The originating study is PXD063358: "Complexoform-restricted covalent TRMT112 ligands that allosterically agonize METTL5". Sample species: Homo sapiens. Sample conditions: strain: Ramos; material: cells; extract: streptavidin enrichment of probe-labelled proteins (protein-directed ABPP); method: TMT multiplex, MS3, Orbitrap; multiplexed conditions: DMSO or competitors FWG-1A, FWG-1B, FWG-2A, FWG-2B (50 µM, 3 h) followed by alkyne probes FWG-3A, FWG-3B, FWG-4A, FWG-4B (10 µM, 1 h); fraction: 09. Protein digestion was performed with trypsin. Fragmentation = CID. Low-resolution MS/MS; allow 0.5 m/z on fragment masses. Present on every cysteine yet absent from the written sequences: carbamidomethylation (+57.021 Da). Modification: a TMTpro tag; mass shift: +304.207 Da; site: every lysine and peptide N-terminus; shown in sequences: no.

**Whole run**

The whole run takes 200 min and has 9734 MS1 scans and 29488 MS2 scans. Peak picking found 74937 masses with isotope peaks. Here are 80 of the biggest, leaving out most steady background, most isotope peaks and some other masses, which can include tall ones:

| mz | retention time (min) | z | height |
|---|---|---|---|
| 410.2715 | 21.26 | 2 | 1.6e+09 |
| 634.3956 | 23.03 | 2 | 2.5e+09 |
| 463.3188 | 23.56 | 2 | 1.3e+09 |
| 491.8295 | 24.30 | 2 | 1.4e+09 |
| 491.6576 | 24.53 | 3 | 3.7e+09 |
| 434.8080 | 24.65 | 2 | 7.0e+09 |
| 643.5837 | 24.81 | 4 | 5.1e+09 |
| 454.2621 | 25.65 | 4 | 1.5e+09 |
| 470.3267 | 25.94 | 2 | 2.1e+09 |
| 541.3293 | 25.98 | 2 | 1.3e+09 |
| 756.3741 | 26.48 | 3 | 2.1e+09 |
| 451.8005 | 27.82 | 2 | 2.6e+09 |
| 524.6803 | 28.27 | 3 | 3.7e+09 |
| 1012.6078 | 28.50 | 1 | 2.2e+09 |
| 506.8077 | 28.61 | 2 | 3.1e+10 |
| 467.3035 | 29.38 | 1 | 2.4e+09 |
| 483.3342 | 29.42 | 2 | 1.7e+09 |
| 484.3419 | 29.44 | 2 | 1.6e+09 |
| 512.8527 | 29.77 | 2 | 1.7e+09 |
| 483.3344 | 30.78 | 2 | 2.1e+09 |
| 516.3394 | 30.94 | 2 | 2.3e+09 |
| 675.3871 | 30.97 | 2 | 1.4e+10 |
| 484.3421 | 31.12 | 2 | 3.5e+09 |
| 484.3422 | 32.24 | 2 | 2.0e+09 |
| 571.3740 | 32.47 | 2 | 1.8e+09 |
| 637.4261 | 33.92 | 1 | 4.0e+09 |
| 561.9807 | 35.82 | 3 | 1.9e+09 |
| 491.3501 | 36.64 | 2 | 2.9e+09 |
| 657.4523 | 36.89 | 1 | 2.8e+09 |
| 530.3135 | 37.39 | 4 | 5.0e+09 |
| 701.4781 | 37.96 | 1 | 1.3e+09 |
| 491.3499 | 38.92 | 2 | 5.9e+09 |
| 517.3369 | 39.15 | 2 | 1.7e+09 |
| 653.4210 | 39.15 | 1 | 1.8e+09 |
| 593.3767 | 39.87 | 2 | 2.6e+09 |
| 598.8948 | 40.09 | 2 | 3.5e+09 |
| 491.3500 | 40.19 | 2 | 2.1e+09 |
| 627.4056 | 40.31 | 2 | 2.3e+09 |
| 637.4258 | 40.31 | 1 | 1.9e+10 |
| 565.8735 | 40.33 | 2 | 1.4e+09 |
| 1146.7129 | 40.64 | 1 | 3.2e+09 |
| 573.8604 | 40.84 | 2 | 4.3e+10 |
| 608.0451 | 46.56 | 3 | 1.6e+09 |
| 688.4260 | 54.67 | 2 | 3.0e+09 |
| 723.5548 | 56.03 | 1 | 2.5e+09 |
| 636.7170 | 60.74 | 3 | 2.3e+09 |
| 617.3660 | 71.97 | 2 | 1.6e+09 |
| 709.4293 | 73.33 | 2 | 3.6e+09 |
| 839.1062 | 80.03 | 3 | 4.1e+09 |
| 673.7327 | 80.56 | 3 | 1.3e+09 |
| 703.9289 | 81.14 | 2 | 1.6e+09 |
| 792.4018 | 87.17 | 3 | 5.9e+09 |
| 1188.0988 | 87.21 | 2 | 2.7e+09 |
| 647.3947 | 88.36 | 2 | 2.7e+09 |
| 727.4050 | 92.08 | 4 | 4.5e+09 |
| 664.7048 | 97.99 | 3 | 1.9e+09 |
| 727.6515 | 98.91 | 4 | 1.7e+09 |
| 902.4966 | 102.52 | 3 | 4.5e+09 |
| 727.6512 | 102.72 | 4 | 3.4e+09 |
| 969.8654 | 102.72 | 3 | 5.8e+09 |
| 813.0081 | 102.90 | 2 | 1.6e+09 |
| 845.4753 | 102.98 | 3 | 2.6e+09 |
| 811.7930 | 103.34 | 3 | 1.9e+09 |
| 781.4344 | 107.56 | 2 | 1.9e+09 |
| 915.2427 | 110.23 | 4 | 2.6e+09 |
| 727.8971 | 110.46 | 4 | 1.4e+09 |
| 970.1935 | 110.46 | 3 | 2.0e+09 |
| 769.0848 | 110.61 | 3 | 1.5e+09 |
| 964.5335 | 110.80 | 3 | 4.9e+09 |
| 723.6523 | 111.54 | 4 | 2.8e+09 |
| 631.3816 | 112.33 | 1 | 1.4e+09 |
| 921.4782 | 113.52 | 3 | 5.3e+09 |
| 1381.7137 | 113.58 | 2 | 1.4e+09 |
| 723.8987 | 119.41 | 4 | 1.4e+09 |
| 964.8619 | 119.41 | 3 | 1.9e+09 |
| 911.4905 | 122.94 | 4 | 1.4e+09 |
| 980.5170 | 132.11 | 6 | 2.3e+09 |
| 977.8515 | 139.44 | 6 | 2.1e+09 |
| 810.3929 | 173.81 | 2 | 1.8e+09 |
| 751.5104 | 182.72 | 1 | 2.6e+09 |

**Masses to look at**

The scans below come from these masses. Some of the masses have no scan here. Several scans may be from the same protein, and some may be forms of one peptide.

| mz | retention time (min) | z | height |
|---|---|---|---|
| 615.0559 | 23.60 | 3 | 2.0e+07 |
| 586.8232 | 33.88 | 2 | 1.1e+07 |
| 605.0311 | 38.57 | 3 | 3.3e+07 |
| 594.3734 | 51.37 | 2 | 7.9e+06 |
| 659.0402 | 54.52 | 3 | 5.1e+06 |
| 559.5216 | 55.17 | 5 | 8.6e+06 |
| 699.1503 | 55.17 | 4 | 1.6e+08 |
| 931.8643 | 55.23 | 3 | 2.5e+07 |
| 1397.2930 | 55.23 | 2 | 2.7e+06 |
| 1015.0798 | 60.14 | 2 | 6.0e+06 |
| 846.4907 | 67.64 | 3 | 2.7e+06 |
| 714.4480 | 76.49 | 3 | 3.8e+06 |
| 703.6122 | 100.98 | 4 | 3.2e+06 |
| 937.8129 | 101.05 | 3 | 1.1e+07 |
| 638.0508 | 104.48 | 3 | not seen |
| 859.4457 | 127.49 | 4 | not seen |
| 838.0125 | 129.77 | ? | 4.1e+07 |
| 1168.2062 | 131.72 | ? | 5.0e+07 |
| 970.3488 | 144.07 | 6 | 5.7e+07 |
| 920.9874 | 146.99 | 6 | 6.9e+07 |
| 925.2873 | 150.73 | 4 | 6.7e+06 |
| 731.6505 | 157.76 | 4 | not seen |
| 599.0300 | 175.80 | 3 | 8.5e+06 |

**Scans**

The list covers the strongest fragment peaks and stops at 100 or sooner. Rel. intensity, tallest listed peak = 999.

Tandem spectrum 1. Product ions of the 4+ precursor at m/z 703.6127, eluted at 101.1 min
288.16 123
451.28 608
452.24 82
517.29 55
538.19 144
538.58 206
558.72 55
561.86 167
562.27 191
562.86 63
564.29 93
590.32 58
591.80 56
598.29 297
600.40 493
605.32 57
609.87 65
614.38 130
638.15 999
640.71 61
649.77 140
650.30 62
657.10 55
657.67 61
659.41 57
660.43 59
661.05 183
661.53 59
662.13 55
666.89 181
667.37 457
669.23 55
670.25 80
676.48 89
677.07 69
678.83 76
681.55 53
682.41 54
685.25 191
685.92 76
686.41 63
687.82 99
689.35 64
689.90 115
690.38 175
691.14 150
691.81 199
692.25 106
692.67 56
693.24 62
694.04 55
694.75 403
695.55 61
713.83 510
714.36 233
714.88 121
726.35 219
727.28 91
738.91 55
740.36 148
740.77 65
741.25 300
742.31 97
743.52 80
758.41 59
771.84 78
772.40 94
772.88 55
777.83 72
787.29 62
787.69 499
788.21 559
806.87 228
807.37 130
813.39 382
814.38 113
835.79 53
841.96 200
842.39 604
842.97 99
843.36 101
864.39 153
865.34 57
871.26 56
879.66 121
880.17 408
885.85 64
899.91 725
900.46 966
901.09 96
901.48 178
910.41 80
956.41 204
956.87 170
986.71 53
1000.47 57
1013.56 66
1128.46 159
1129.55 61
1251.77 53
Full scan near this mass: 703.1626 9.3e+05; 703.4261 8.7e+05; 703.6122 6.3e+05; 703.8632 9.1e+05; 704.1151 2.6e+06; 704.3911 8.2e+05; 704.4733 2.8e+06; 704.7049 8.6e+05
Assignments: 288.16 y2 +LR; 451.28 y3 +Y; 598.29 y4 +F; 726.35 y5 +Q; 813.39 y6 +S; 900.46 y7 +S; 1013.56 y8 +L; 1128.46 y9 +D; 600.40 y10^2 +A; 689.35 b4; 614.38 b9^2; 649.77 b10^2 +A; 713.83 b11^2 +Q; 806.87 b12^2 +W; 842.39 b13^2 +A; 899.91 b14^2 +D; 956.41 b15^2 +L; 452.24 y3+i; 727.28 y5+i; 814.38 y6+i; 1129.55 y9+i
Peptide call: AVTLHDQGTAQWADLSSQFYLR, 99%
From: Ubiquitin-like modifier-activating enzyme 1 (UBA1, P22314)

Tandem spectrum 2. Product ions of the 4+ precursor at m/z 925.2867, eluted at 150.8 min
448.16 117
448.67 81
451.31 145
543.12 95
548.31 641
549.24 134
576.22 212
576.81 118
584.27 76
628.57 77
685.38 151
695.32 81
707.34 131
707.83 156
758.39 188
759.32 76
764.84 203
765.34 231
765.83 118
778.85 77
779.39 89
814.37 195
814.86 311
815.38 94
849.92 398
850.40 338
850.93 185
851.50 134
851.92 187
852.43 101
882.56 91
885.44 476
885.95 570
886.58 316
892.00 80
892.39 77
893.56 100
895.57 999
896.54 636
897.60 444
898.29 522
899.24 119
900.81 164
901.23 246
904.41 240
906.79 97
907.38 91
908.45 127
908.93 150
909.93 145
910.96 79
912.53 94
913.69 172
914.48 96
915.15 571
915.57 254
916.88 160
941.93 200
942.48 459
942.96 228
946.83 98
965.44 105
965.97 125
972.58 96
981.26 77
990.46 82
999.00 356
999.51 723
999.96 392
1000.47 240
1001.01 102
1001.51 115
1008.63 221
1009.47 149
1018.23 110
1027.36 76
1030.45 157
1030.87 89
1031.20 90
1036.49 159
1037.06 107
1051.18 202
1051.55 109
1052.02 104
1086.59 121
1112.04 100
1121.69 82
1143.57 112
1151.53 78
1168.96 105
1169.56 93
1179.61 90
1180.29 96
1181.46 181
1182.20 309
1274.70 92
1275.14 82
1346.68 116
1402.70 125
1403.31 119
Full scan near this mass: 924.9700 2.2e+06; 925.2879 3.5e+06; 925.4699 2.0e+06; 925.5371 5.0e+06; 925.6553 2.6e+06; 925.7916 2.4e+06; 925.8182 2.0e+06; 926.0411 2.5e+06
Assignments: 451.31 y1 +K; 548.31 y2 +P; 685.38 y3 +H; 895.57 y5 +PL; 1008.63 y6 +L; 1121.69 y7 +L; 908.45 y13^2; 1151.53 b5; 707.34 b7^2 +FD; 814.86 b9^2 +DV; 885.95 b11^2 +AA; 942.48 b12^2 +I; 999.51 b13^2 +N; 1112.04 b15^2 +PE; 1168.96 b16^2 +L; 1027.36 y16-H2O^2; 849.92 b10^2 or y20^3; 1036.49 y16^2 or b4; 549.24 y2+i; 896.54 y5+i; 1009.47 y6+i
Peptide call: GKEIDFDDVAAINPELLQLLPLHPK, 99%
From: Kinesin-like protein KIF2C (KIF2C, Q99661)

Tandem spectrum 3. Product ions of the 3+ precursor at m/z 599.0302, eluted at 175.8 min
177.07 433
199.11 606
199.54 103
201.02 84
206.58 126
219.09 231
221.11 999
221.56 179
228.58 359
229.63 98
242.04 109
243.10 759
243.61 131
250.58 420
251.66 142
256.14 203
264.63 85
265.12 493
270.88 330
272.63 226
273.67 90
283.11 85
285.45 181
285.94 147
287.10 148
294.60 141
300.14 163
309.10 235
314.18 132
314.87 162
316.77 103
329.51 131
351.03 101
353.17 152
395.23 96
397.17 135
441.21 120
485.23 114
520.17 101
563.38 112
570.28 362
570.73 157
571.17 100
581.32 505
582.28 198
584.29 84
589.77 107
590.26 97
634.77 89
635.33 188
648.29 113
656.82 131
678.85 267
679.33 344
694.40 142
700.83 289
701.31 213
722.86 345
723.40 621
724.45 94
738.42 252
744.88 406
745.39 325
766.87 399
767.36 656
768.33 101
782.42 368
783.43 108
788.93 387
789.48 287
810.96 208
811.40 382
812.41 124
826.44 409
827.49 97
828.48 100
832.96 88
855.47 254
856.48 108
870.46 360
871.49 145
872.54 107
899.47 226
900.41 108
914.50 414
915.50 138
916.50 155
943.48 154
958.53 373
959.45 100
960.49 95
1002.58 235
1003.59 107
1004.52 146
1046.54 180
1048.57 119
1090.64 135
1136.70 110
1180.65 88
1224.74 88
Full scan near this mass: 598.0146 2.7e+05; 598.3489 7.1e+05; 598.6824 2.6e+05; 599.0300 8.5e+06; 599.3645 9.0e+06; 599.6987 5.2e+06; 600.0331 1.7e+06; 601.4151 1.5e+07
Assignments: 485.23 y5; 243.10 y5^2; 1090.64 y11; 958.53 b5; 811.40 b13^2; 959.45 b5+i
Peptide call: MLRRPAPALAPAAR, 90%
From: Calsyntenin-1 (CLSTN1, O94985)

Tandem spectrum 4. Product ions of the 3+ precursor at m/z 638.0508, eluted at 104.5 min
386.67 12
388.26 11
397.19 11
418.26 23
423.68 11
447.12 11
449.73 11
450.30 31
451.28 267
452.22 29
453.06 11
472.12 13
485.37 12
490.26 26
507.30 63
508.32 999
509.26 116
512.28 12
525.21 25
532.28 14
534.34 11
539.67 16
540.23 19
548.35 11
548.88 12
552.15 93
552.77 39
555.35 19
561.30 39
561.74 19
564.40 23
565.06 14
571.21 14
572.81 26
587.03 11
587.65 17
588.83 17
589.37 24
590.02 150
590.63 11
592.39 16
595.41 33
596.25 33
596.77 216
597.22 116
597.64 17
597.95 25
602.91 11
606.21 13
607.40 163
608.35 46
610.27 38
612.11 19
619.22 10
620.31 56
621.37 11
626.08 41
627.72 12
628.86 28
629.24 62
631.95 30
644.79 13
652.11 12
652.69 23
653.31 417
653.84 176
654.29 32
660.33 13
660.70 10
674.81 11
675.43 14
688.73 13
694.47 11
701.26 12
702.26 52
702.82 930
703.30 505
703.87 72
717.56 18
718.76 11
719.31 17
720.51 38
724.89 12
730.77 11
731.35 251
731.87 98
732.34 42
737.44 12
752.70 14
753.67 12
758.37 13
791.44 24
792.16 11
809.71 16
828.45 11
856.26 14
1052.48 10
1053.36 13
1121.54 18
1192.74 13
Assignments: 451.28 y1 +K; 508.32 y2 +G; 607.40 y3 +V; 720.51 y4 +L; 791.44 y5 +A; 418.26 b1 +L; 561.30 b7^2; 596.77 b8^2 +A; 653.31 b9^2 +L; 702.82 b10^2 +V; 731.35 b11^2 +G; 490.26 y2-H2O; 589.37 y3-H2O; 552.15 b7-H2O^2; 452.22 y1+i; 509.26 y2+i; 608.35 y3+i
Peptide call: LLETCSIALVGK, 95%
From: CTP synthase 1 (CTPS1, P17812)

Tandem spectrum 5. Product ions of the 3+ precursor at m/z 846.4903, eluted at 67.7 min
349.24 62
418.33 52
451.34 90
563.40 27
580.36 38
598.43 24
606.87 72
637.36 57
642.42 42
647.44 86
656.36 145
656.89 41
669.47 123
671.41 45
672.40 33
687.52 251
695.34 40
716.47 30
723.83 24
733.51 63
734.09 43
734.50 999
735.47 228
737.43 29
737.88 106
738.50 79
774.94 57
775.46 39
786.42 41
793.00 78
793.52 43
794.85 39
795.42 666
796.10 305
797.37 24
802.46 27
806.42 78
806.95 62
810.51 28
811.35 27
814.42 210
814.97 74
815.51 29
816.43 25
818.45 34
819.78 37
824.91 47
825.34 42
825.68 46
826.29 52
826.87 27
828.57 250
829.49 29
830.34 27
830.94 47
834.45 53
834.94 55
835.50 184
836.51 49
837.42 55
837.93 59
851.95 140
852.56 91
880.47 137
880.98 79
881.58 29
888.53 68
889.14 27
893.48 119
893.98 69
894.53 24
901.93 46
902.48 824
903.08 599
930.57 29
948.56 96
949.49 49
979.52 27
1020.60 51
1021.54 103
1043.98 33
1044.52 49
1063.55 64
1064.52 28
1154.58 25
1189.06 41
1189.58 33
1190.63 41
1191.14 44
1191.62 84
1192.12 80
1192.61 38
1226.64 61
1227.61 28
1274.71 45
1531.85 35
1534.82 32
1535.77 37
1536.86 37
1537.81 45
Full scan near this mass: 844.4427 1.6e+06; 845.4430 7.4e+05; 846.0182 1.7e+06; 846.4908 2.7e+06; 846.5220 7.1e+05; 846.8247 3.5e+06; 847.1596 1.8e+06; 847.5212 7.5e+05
Assignments: 451.34 y1 +K; 580.36 y2 +E; 637.36 y3 +G; 734.50 y4 +P; 835.50 y5 +T; 948.56 y6 +L; 1063.55 y7 +D; 1226.64 y8 +Y; 656.36 b7^2; 737.88 b8^2 +Y; 795.42 b9^2 +D; 851.95 b10^2 +L; 902.48 b11^2 +T; 716.47 y4-H2O; 818.45 y5-NH3; 930.57 y6-H2O; 647.44 b7-H2O^2; 893.48 b11-H2O^2; 735.47 y4+i; 836.51 y5+i; 949.49 y6+i; 1064.52 y7+i; 1227.61 y8+i
Peptide call: KLSSTSVYDLTPGEK, 99%
From: Bromodomain adjacent to zinc finger domain protein 1A (BAZ1A, Q9NRL2)

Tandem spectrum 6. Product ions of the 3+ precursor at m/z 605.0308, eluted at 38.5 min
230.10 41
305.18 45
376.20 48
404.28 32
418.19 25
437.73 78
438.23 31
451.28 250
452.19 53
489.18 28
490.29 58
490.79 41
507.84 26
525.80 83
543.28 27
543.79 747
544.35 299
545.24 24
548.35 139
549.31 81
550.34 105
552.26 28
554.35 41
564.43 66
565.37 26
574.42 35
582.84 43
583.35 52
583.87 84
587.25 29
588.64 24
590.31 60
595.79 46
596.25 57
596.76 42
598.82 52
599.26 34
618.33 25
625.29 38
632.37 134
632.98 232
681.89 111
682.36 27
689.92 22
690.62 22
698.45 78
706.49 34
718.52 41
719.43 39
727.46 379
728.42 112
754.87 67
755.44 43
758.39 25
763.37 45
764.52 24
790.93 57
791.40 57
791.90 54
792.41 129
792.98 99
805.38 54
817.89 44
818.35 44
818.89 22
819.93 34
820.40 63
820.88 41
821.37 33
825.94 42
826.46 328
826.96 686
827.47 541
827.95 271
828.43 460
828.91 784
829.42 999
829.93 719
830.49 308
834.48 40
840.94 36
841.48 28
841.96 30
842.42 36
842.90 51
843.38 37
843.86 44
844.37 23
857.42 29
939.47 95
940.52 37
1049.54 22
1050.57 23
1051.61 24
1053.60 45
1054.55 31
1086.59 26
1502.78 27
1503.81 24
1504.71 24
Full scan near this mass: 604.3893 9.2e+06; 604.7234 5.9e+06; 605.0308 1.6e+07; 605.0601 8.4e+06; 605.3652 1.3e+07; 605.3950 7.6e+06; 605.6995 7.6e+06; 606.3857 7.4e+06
Assignments: 451.28 y1 +K; 564.43 y2 +I; 727.46 y3 +Y; 842.42 y4 +D; 939.47 y5 +P; 548.35 y6^2 +R; 376.20 b1 +A; 489.18 b2 +L; 590.31 b3 +T; 718.52 b4 +Q; 437.73 b5^2 +R; 1086.59 b7 +PD; 543.79 b7^2; 625.29 b8^2 +Y; 681.89 b9^2 +I; 452.19 y1+i; 565.37 y2+i; 728.42 y3+i; 940.52 y5+i
Peptide call: ALTQRPDYIK, 99%
From: Anaphase-promoting complex subunit 7 (ANAPC7, Q9UJX3)

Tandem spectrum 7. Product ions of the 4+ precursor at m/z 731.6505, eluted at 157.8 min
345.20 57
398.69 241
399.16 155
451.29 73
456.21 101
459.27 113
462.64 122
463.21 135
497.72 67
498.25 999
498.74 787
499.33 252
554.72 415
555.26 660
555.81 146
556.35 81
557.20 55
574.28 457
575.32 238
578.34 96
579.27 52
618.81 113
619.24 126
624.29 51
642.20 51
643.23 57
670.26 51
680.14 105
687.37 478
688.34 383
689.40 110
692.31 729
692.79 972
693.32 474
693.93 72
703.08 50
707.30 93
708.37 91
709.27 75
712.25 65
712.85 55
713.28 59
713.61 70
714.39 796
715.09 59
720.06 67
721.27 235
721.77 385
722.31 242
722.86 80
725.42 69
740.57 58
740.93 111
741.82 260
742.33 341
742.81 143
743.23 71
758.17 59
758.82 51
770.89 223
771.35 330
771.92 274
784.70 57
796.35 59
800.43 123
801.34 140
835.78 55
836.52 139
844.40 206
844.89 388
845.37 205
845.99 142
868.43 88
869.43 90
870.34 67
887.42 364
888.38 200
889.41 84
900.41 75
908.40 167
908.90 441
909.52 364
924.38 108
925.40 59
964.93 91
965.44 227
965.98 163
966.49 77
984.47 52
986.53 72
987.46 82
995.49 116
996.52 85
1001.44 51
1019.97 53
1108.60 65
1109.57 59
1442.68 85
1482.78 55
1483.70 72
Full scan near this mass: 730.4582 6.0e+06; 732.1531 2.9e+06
Assignments: 345.20 y3 +GLR; 459.27 y4 +N; 574.28 y5 +D; 687.37 y6 +L; 800.43 y7 +L; 887.42 y8 +S; 986.53 y9 +V; 721.77 y13^2; 771.35 y14^2 +V; 844.89 y15^2 +F; 908.90 y16^2 +Q; 965.44 y17^2 +L; 578.34 b3 +TAT; 725.42 b4 +F; 796.35 b5 +A; 924.38 b6 +Q; 995.49 b7 +A; 1108.60 b8 +L; 1482.78 b11 +QFV; 670.26 y6-NH3; 869.43 y8-H2O; 707.30 b4-H2O; 888.38 y8+i; 925.40 b6+i; 996.52 b7+i
Peptide call: TATFAQALQFVPETQVSLLDNGLR, 99%
From: Cytochrome b-c1 complex subunit 1, mitochondrial (UQCRC1, P31930)

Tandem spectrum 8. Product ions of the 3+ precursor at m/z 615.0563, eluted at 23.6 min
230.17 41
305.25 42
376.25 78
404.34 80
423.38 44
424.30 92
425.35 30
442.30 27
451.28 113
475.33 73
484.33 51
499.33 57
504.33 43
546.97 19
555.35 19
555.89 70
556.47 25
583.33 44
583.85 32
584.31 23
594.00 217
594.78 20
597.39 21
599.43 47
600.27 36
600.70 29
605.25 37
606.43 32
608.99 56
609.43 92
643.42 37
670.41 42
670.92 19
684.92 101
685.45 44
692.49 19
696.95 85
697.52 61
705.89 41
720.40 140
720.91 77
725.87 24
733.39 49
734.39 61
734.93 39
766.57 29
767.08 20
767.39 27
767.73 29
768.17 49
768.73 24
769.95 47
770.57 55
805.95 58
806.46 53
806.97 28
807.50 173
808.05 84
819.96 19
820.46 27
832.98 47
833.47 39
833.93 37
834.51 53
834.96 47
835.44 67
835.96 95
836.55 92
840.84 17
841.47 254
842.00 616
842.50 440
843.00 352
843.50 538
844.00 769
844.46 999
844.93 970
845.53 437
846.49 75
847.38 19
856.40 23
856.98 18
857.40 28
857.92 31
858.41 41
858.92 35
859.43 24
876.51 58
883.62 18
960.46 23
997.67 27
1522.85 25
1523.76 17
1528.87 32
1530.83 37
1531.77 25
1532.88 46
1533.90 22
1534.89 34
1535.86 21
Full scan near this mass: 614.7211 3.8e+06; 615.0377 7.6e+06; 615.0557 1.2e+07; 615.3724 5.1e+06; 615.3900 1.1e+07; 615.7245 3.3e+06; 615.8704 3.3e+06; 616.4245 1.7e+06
Assignments: 451.28 y1 +K; 883.62 y2 +K; 997.67 y3 +N; 555.89 y4^2 +L; 670.41 y6^2 +TQ; 376.25 b1 +A; 504.33 b2 +Q; 605.25 b3 +T; 733.39 b4 +Q; 960.46 b6 +LN; 696.95 b7^2 +K; 609.43 precursor-H2O^3
Peptide call: AQTQLNKK, 90%
From: DNA topoisomerase 2-beta (TOP2B, Q02880)

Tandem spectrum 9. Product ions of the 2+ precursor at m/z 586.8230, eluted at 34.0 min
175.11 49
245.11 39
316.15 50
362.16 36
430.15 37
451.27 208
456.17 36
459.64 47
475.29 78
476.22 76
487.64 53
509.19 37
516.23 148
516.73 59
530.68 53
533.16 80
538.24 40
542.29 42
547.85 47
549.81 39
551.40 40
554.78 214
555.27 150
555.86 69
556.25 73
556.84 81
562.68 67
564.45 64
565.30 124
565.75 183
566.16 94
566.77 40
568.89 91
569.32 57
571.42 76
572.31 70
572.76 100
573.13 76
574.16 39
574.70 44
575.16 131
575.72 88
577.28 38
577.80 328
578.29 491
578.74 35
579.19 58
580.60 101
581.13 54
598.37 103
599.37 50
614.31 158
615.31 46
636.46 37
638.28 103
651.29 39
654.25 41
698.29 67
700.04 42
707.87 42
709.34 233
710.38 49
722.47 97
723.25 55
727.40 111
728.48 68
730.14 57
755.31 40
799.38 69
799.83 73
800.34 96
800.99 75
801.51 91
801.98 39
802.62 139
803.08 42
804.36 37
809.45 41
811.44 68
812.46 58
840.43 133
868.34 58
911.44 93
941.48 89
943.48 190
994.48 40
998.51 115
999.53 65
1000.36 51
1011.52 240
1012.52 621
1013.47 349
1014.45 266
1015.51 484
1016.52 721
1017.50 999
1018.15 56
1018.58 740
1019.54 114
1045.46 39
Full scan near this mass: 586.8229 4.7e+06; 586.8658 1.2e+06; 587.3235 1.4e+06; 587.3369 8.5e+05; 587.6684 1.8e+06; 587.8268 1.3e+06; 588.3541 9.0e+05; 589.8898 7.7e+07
Assignments: 175.11 y1 +R; 698.29 y6; 811.44 y7 +I; 362.16 b1 +G; 475.29 b2 +I; 638.28 b3 +Y; 709.34 b4 +A; 840.43 b5 +M; 911.44 b6 +A; 998.51 b7 +S; 245.11 y2-NH3; 316.15 y3-NH3; 577.80 precursor-H2O^2; 710.38 b4+i; 999.53 b7+i
Peptide call: GIYAMASR, 90%
From: Kinesin-like protein KIF2C (KIF2C, Q99661)

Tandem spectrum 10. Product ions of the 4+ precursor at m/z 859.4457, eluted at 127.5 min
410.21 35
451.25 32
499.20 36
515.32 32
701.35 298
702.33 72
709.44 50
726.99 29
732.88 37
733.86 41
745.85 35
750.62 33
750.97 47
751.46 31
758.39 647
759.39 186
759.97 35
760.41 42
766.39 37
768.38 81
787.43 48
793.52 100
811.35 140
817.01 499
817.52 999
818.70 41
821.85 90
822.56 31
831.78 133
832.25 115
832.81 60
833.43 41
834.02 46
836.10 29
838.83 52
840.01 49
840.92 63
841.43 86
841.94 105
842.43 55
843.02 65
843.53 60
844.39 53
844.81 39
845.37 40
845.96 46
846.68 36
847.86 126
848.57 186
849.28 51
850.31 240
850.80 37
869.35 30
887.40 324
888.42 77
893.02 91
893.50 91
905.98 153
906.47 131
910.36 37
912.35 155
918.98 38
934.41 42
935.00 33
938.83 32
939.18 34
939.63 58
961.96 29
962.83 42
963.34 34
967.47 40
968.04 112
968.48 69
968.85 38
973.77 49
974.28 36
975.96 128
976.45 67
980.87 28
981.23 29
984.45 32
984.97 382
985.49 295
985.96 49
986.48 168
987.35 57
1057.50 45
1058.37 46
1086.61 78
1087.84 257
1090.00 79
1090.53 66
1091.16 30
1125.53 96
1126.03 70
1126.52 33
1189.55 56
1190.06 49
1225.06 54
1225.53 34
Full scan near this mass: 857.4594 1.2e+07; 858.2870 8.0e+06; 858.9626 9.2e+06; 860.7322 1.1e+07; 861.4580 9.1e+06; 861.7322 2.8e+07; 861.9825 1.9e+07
Assignments: 701.35 y6; 758.39 y7 +G; 887.40 y8 +E; 1057.50 y10 +AV; 768.38 b11^2; 841.94 b12^2 +F; 905.98 b13^2 +Q; 984.97 b15^2 +GT; 1125.53 b18^2 +PLA; 975.96 b15-H2O^2; 702.33 y6+i; 759.39 y7+i; 888.42 y8+i
Peptide call: DVVFNYLHATAFQGTPLAQAVEGPSENVR, 99%
From: Cytochrome b-c1 complex subunit 1, mitochondrial (UQCRC1, P31930)

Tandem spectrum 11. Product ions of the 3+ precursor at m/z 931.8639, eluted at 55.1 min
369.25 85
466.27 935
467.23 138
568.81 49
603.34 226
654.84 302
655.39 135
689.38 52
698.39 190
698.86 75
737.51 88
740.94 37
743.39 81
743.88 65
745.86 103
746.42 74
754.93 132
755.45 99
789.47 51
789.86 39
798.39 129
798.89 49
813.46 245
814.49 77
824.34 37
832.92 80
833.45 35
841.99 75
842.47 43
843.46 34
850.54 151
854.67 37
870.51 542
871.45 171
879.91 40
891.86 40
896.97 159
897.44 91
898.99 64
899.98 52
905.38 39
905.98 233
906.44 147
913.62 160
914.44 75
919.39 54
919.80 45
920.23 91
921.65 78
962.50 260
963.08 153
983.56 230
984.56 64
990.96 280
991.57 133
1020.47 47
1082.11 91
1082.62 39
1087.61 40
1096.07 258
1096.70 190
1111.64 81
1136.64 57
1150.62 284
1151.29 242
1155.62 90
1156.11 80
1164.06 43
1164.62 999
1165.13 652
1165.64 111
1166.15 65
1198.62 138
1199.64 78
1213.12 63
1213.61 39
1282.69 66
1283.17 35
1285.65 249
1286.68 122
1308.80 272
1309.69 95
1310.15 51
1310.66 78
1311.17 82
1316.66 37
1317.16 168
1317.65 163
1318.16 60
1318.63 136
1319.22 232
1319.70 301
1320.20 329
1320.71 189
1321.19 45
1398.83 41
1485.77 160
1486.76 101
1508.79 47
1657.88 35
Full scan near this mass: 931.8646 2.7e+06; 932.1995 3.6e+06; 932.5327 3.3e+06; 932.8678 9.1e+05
Assignments: 369.25 y3 +PPR; 466.27 y4 +P; 603.34 y5 +H; 813.46 y7 +PI; 870.51 y8 +G; 983.56 y9 +L; 1111.64 y10 +Q; 1198.62 y11 +S; 1285.65 y12 +S; 1398.83 y13 +I; 1485.77 y14 +S; 743.39 y14^2; 1657.88 y16 +GD; 737.51 b1 +K; 850.54 b2 +L; 921.65 b3 +A; 1136.64 b5 +SQ; 1308.80 b7 +GD; 654.84 b7^2; 1508.79 b9 +SI; 754.93 b9^2; 798.39 b10^2 +S; 841.99 b11^2 +S; 905.98 b12^2 +Q; 962.50 b13^2 +L; 990.96 b14^2 +G; 1096.07 b16^2 +PI; 1164.62 b17^2 +H; 1213.12 b18^2 +P; 1310.15 b20^2 +PP; 789.47 b10-H2O^2; 896.97 b12-H2O^2; 1155.62 b17-H2O^2; 698.39 y6-H2O or b8^2; 467.23 y4+i; 814.49 y7+i; 871.45 y8+i; 984.56 y9+i; 1199.64 y11+i; 1286.68 y12+i; 1309.69 b7+i; 1486.76 y14+i
Peptide call: KLASQGDSISSQLGPIHPPPR, 99%
From: Far upstream element-binding protein 2 (KHSRP, Q92945)

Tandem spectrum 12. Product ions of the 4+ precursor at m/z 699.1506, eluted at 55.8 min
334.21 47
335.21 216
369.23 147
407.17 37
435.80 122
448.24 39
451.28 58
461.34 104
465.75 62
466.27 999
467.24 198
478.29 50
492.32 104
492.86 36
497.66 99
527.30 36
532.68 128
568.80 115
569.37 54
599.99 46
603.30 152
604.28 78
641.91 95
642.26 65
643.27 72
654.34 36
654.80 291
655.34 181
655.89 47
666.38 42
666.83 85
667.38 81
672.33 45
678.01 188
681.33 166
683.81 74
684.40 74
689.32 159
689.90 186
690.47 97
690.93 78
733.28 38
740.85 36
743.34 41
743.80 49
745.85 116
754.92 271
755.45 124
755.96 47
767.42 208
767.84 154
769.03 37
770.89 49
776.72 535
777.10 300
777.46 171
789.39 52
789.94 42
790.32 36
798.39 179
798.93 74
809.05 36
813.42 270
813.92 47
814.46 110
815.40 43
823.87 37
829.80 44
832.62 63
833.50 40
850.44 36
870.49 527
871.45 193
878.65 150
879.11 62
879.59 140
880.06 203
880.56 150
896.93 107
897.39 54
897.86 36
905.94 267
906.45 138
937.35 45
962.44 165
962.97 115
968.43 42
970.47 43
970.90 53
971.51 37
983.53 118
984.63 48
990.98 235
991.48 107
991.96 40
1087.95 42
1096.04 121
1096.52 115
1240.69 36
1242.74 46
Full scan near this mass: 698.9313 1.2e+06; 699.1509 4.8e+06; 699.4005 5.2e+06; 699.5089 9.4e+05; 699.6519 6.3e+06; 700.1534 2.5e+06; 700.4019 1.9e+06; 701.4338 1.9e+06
Same neutral mass as scan 11, at another charge. The peaks in common include that scan's b14^2, b16^2, y3, y4, y5, y7, y8 and y9.
Assignments: 369.23 y3 +PPR; 466.27 y4 +P; 603.30 y5 +H; 813.42 y7 +PI; 870.49 y8 +G; 435.80 y8^2; 983.53 y9 +L; 492.32 y9^2; 599.99 y11^2 +SQ; 850.44 b2 +KL; 568.80 b5^2 +ASQ; 654.80 b7^2 +GD; 754.92 b9^2 +SI; 798.39 b10^2 +S; 905.94 b12^2 +SQ; 962.44 b13^2 +L; 990.98 b14^2 +G; 1096.04 b16^2 +PI; 776.72 b17^3 +H; 832.62 b2-H2O; 467.24 y4+i; 604.28 y5+i; 833.50 b2-H2O+i; 871.45 y8+i; 984.63 y9+i
Peptide call: KLASQGDSISSQLGPIHPPPR, 99%
From: Far upstream element-binding protein 2 (KHSRP, Q92945)

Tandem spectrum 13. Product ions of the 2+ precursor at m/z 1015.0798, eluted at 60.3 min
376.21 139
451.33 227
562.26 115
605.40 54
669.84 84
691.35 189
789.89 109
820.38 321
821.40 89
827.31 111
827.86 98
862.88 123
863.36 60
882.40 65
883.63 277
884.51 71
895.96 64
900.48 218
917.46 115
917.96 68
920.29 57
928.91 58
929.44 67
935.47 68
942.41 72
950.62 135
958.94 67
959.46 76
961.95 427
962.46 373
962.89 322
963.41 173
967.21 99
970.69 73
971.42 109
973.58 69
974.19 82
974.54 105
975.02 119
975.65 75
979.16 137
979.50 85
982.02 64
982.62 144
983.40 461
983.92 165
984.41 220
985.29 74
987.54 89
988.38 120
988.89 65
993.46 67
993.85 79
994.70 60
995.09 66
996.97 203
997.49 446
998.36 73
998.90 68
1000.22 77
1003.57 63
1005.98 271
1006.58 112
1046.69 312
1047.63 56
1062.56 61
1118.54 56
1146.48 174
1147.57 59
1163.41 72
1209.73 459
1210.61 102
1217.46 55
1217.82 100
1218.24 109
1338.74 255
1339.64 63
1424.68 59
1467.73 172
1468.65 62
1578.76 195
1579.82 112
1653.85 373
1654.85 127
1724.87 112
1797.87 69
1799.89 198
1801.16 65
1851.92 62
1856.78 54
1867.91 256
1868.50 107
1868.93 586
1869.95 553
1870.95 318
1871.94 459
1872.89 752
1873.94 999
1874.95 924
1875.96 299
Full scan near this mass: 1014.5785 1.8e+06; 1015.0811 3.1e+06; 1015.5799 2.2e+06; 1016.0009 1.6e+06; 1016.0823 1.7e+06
Assignments: 451.33 y1 +K; 883.63 y2 +K; 1046.69 y3 +Y; 1209.73 y4 +Y; 605.40 y4^2; 1338.74 y5 +E; 669.84 y5^2; 1467.73 y6 +E; 1653.85 y7 +W; 376.21 b1 +A; 562.26 b2 +W; 691.35 b3 +E; 820.38 b4 +E; 983.40 b5 +Y; 1146.48 b6 +Y; 1578.76 b7 +K; 789.89 b7^2; 1118.54 a6; 1005.98 precursor-H2O^2; 821.40 b4+i; 884.51 y2+i; 1047.63 y3+i; 1147.57 b6+i; 1210.61 y4+i; 1339.64 y5+i; 1468.65 y6+i; 1579.82 b7+i; 1654.85 y7+i
Peptide call: AWEEYYKK, 99%
From: Far upstream element-binding protein 2 (KHSRP, Q92945) (or a close relative)

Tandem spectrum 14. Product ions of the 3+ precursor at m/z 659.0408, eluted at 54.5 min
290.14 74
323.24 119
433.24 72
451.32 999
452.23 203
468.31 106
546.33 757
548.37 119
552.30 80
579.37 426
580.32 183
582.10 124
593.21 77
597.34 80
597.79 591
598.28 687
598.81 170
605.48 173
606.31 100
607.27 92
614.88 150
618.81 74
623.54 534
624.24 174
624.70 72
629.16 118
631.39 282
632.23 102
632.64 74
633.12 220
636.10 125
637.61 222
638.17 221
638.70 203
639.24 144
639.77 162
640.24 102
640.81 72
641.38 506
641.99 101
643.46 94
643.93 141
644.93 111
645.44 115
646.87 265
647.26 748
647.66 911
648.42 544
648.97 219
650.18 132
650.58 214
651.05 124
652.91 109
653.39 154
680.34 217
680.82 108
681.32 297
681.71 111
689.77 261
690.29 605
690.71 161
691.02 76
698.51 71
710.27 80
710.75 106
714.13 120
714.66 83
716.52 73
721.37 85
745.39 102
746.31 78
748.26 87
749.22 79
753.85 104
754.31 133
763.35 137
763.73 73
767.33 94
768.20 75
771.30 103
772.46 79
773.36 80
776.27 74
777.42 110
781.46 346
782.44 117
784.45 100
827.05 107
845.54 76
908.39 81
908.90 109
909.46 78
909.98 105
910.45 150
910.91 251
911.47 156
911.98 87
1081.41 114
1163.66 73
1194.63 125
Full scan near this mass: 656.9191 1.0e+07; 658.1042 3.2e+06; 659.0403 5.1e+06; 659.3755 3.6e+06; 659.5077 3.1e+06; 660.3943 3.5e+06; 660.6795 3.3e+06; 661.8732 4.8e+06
Assignments: 451.32 y1 +K; 579.37 y2 +Q; 290.14 y2^2; 680.34 y3 +T; 781.46 y4 +T; 548.37 y7^2 +SNL; 1081.41 b7; 1194.63 b8 +L; 598.28 b8^2; 433.24 y1-H2O; 776.27 b4-NH3; 452.23 y1+i; 580.32 y2+i; 782.44 y4+i
Peptide call: VFNQSSNLTTQK, 99%
From: Zinc finger protein 107 (ZNF107, Q9UII5)

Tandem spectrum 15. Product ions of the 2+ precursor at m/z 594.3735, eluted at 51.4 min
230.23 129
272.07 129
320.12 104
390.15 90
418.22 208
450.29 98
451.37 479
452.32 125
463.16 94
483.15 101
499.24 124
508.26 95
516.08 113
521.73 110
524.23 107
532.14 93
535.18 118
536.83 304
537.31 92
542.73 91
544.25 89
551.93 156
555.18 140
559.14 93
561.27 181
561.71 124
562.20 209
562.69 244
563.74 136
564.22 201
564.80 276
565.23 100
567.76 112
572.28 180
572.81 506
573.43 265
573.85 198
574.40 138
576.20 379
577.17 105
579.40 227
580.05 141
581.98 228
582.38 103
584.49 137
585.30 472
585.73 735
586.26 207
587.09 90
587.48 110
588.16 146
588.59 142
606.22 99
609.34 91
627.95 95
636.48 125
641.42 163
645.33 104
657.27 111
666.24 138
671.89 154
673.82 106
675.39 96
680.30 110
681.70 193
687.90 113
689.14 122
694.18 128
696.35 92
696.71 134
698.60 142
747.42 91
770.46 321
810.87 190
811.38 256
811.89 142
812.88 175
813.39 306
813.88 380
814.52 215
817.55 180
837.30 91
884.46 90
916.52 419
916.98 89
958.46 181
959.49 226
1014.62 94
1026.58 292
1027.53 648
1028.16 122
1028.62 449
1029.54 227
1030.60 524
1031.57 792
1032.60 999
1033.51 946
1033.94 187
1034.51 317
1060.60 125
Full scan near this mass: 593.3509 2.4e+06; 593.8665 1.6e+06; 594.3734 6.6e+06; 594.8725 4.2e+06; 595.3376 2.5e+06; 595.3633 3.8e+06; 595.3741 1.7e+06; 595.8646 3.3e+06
Assignments: 272.07 y2 +PR; 657.27 y6; 770.46 y7 +L; 418.22 b1 +L; 645.33 b3 +LN; 817.55 b5 +TA; 916.52 b6 +V; 585.73 precursor-H2O^2
Peptide call: LLNTAVPR, 90%
From: Phosphatidylinositol-3,5-bisphosphate 3-phosphatase MTMR4 (MTMR4, Q9NYA4)

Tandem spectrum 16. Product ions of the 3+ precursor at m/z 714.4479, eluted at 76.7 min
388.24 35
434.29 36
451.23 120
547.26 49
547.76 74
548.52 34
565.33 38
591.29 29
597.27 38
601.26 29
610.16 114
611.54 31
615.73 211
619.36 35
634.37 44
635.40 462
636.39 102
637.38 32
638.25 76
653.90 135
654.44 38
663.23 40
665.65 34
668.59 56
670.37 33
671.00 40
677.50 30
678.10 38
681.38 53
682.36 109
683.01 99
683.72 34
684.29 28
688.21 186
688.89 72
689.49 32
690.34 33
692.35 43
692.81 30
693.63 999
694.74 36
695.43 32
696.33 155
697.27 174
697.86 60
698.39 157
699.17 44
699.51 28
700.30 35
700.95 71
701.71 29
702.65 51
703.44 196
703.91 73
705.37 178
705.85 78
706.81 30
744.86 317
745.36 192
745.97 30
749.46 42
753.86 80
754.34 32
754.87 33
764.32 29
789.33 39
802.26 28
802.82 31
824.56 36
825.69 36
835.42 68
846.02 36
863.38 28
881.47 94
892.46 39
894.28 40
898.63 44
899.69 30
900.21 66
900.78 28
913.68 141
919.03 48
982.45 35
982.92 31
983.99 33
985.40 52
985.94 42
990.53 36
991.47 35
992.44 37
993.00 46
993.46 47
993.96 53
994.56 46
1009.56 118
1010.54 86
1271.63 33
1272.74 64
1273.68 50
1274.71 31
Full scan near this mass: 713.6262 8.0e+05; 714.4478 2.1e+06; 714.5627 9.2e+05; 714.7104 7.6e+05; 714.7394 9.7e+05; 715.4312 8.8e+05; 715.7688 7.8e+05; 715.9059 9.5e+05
Assignments: 451.23 y1 +K; 635.40 y3 +PS; 653.90 b6^2; 697.27 b7^2 +S; 753.86 b8^2 +I; 744.86 b8-H2O^2; 636.39 y3+i
Peptide call: KEIDVISIPSK, 98%
From: Kinesin-like protein KIF2C (KIF2C, Q99661)

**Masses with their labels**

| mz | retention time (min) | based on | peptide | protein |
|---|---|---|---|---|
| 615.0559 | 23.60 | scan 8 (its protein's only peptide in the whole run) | AQTQLNKK | TOP2B (rests on one peptide) |
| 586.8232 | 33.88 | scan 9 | GIYAMASR | KIF2C |
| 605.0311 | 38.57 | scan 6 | ALTQRPDYIK | ANAPC7 |
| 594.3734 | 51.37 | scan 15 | LLNTAVPR | MTMR4 |
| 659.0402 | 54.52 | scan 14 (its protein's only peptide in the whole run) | VFNQSSNLTTQK | ZNF107 (rests on one peptide) |
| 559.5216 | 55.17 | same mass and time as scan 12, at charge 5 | KLASQGDSISSQLGPIHPPPR | KHSRP |
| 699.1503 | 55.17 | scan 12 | KLASQGDSISSQLGPIHPPPR | KHSRP |
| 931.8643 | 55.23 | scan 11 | KLASQGDSISSQLGPIHPPPR | KHSRP |
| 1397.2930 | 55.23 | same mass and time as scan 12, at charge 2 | KLASQGDSISSQLGPIHPPPR | KHSRP |
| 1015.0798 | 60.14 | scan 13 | AWEEYYKK | KHSRP (or a close relative) |
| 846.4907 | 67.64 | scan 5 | KLSSTSVYDLTPGEK | BAZ1A |
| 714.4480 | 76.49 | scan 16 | KEIDVISIPSK | KIF2C |
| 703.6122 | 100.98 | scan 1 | AVTLHDQGTAQWADLSSQFYLR | UBA1 |
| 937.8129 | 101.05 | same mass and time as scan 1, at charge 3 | AVTLHDQGTAQWADLSSQFYLR | UBA1 |
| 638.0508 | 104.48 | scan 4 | LLETCSIALVGK | CTPS1 |
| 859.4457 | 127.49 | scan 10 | DVVFNYLHATAFQGTPLAQAVEGPSENVR | UQCRC1 |
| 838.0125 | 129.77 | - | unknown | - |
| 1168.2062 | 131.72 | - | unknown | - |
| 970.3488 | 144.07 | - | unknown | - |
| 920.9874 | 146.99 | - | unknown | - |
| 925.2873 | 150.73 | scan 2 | GKEIDFDDVAAINPELLQLLPLHPK | KIF2C |
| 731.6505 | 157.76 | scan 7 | TATFAQALQFVPETQVSLLDNGLR | UQCRC1 |
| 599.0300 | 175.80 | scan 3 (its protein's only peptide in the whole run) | MLRRPAPALAPAAR | CLSTN1 (rests on one peptide) |

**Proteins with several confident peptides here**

- Scans 2, 9 and 16: 3 peptides of Kinesin-like protein KIF2C (KIF2C, Q99661). These scans cover residues 53-77, 276-286 and 372-379 of its 725 residues.
- Scans 7 and 10: 2 peptides of Cytochrome b-c1 complex subunit 1, mitochondrial (UQCRC1, P31930). These scans cover residues 35-58 and 181-209 of its 480 residues.
- Scans 11, 12 and 13: 2 peptides of Far upstream element-binding protein 2 (KHSRP, Q92945). These scans cover residues 122-142 and 621-628 of its 711 residues. 1 of the peptides could also come from a close relative.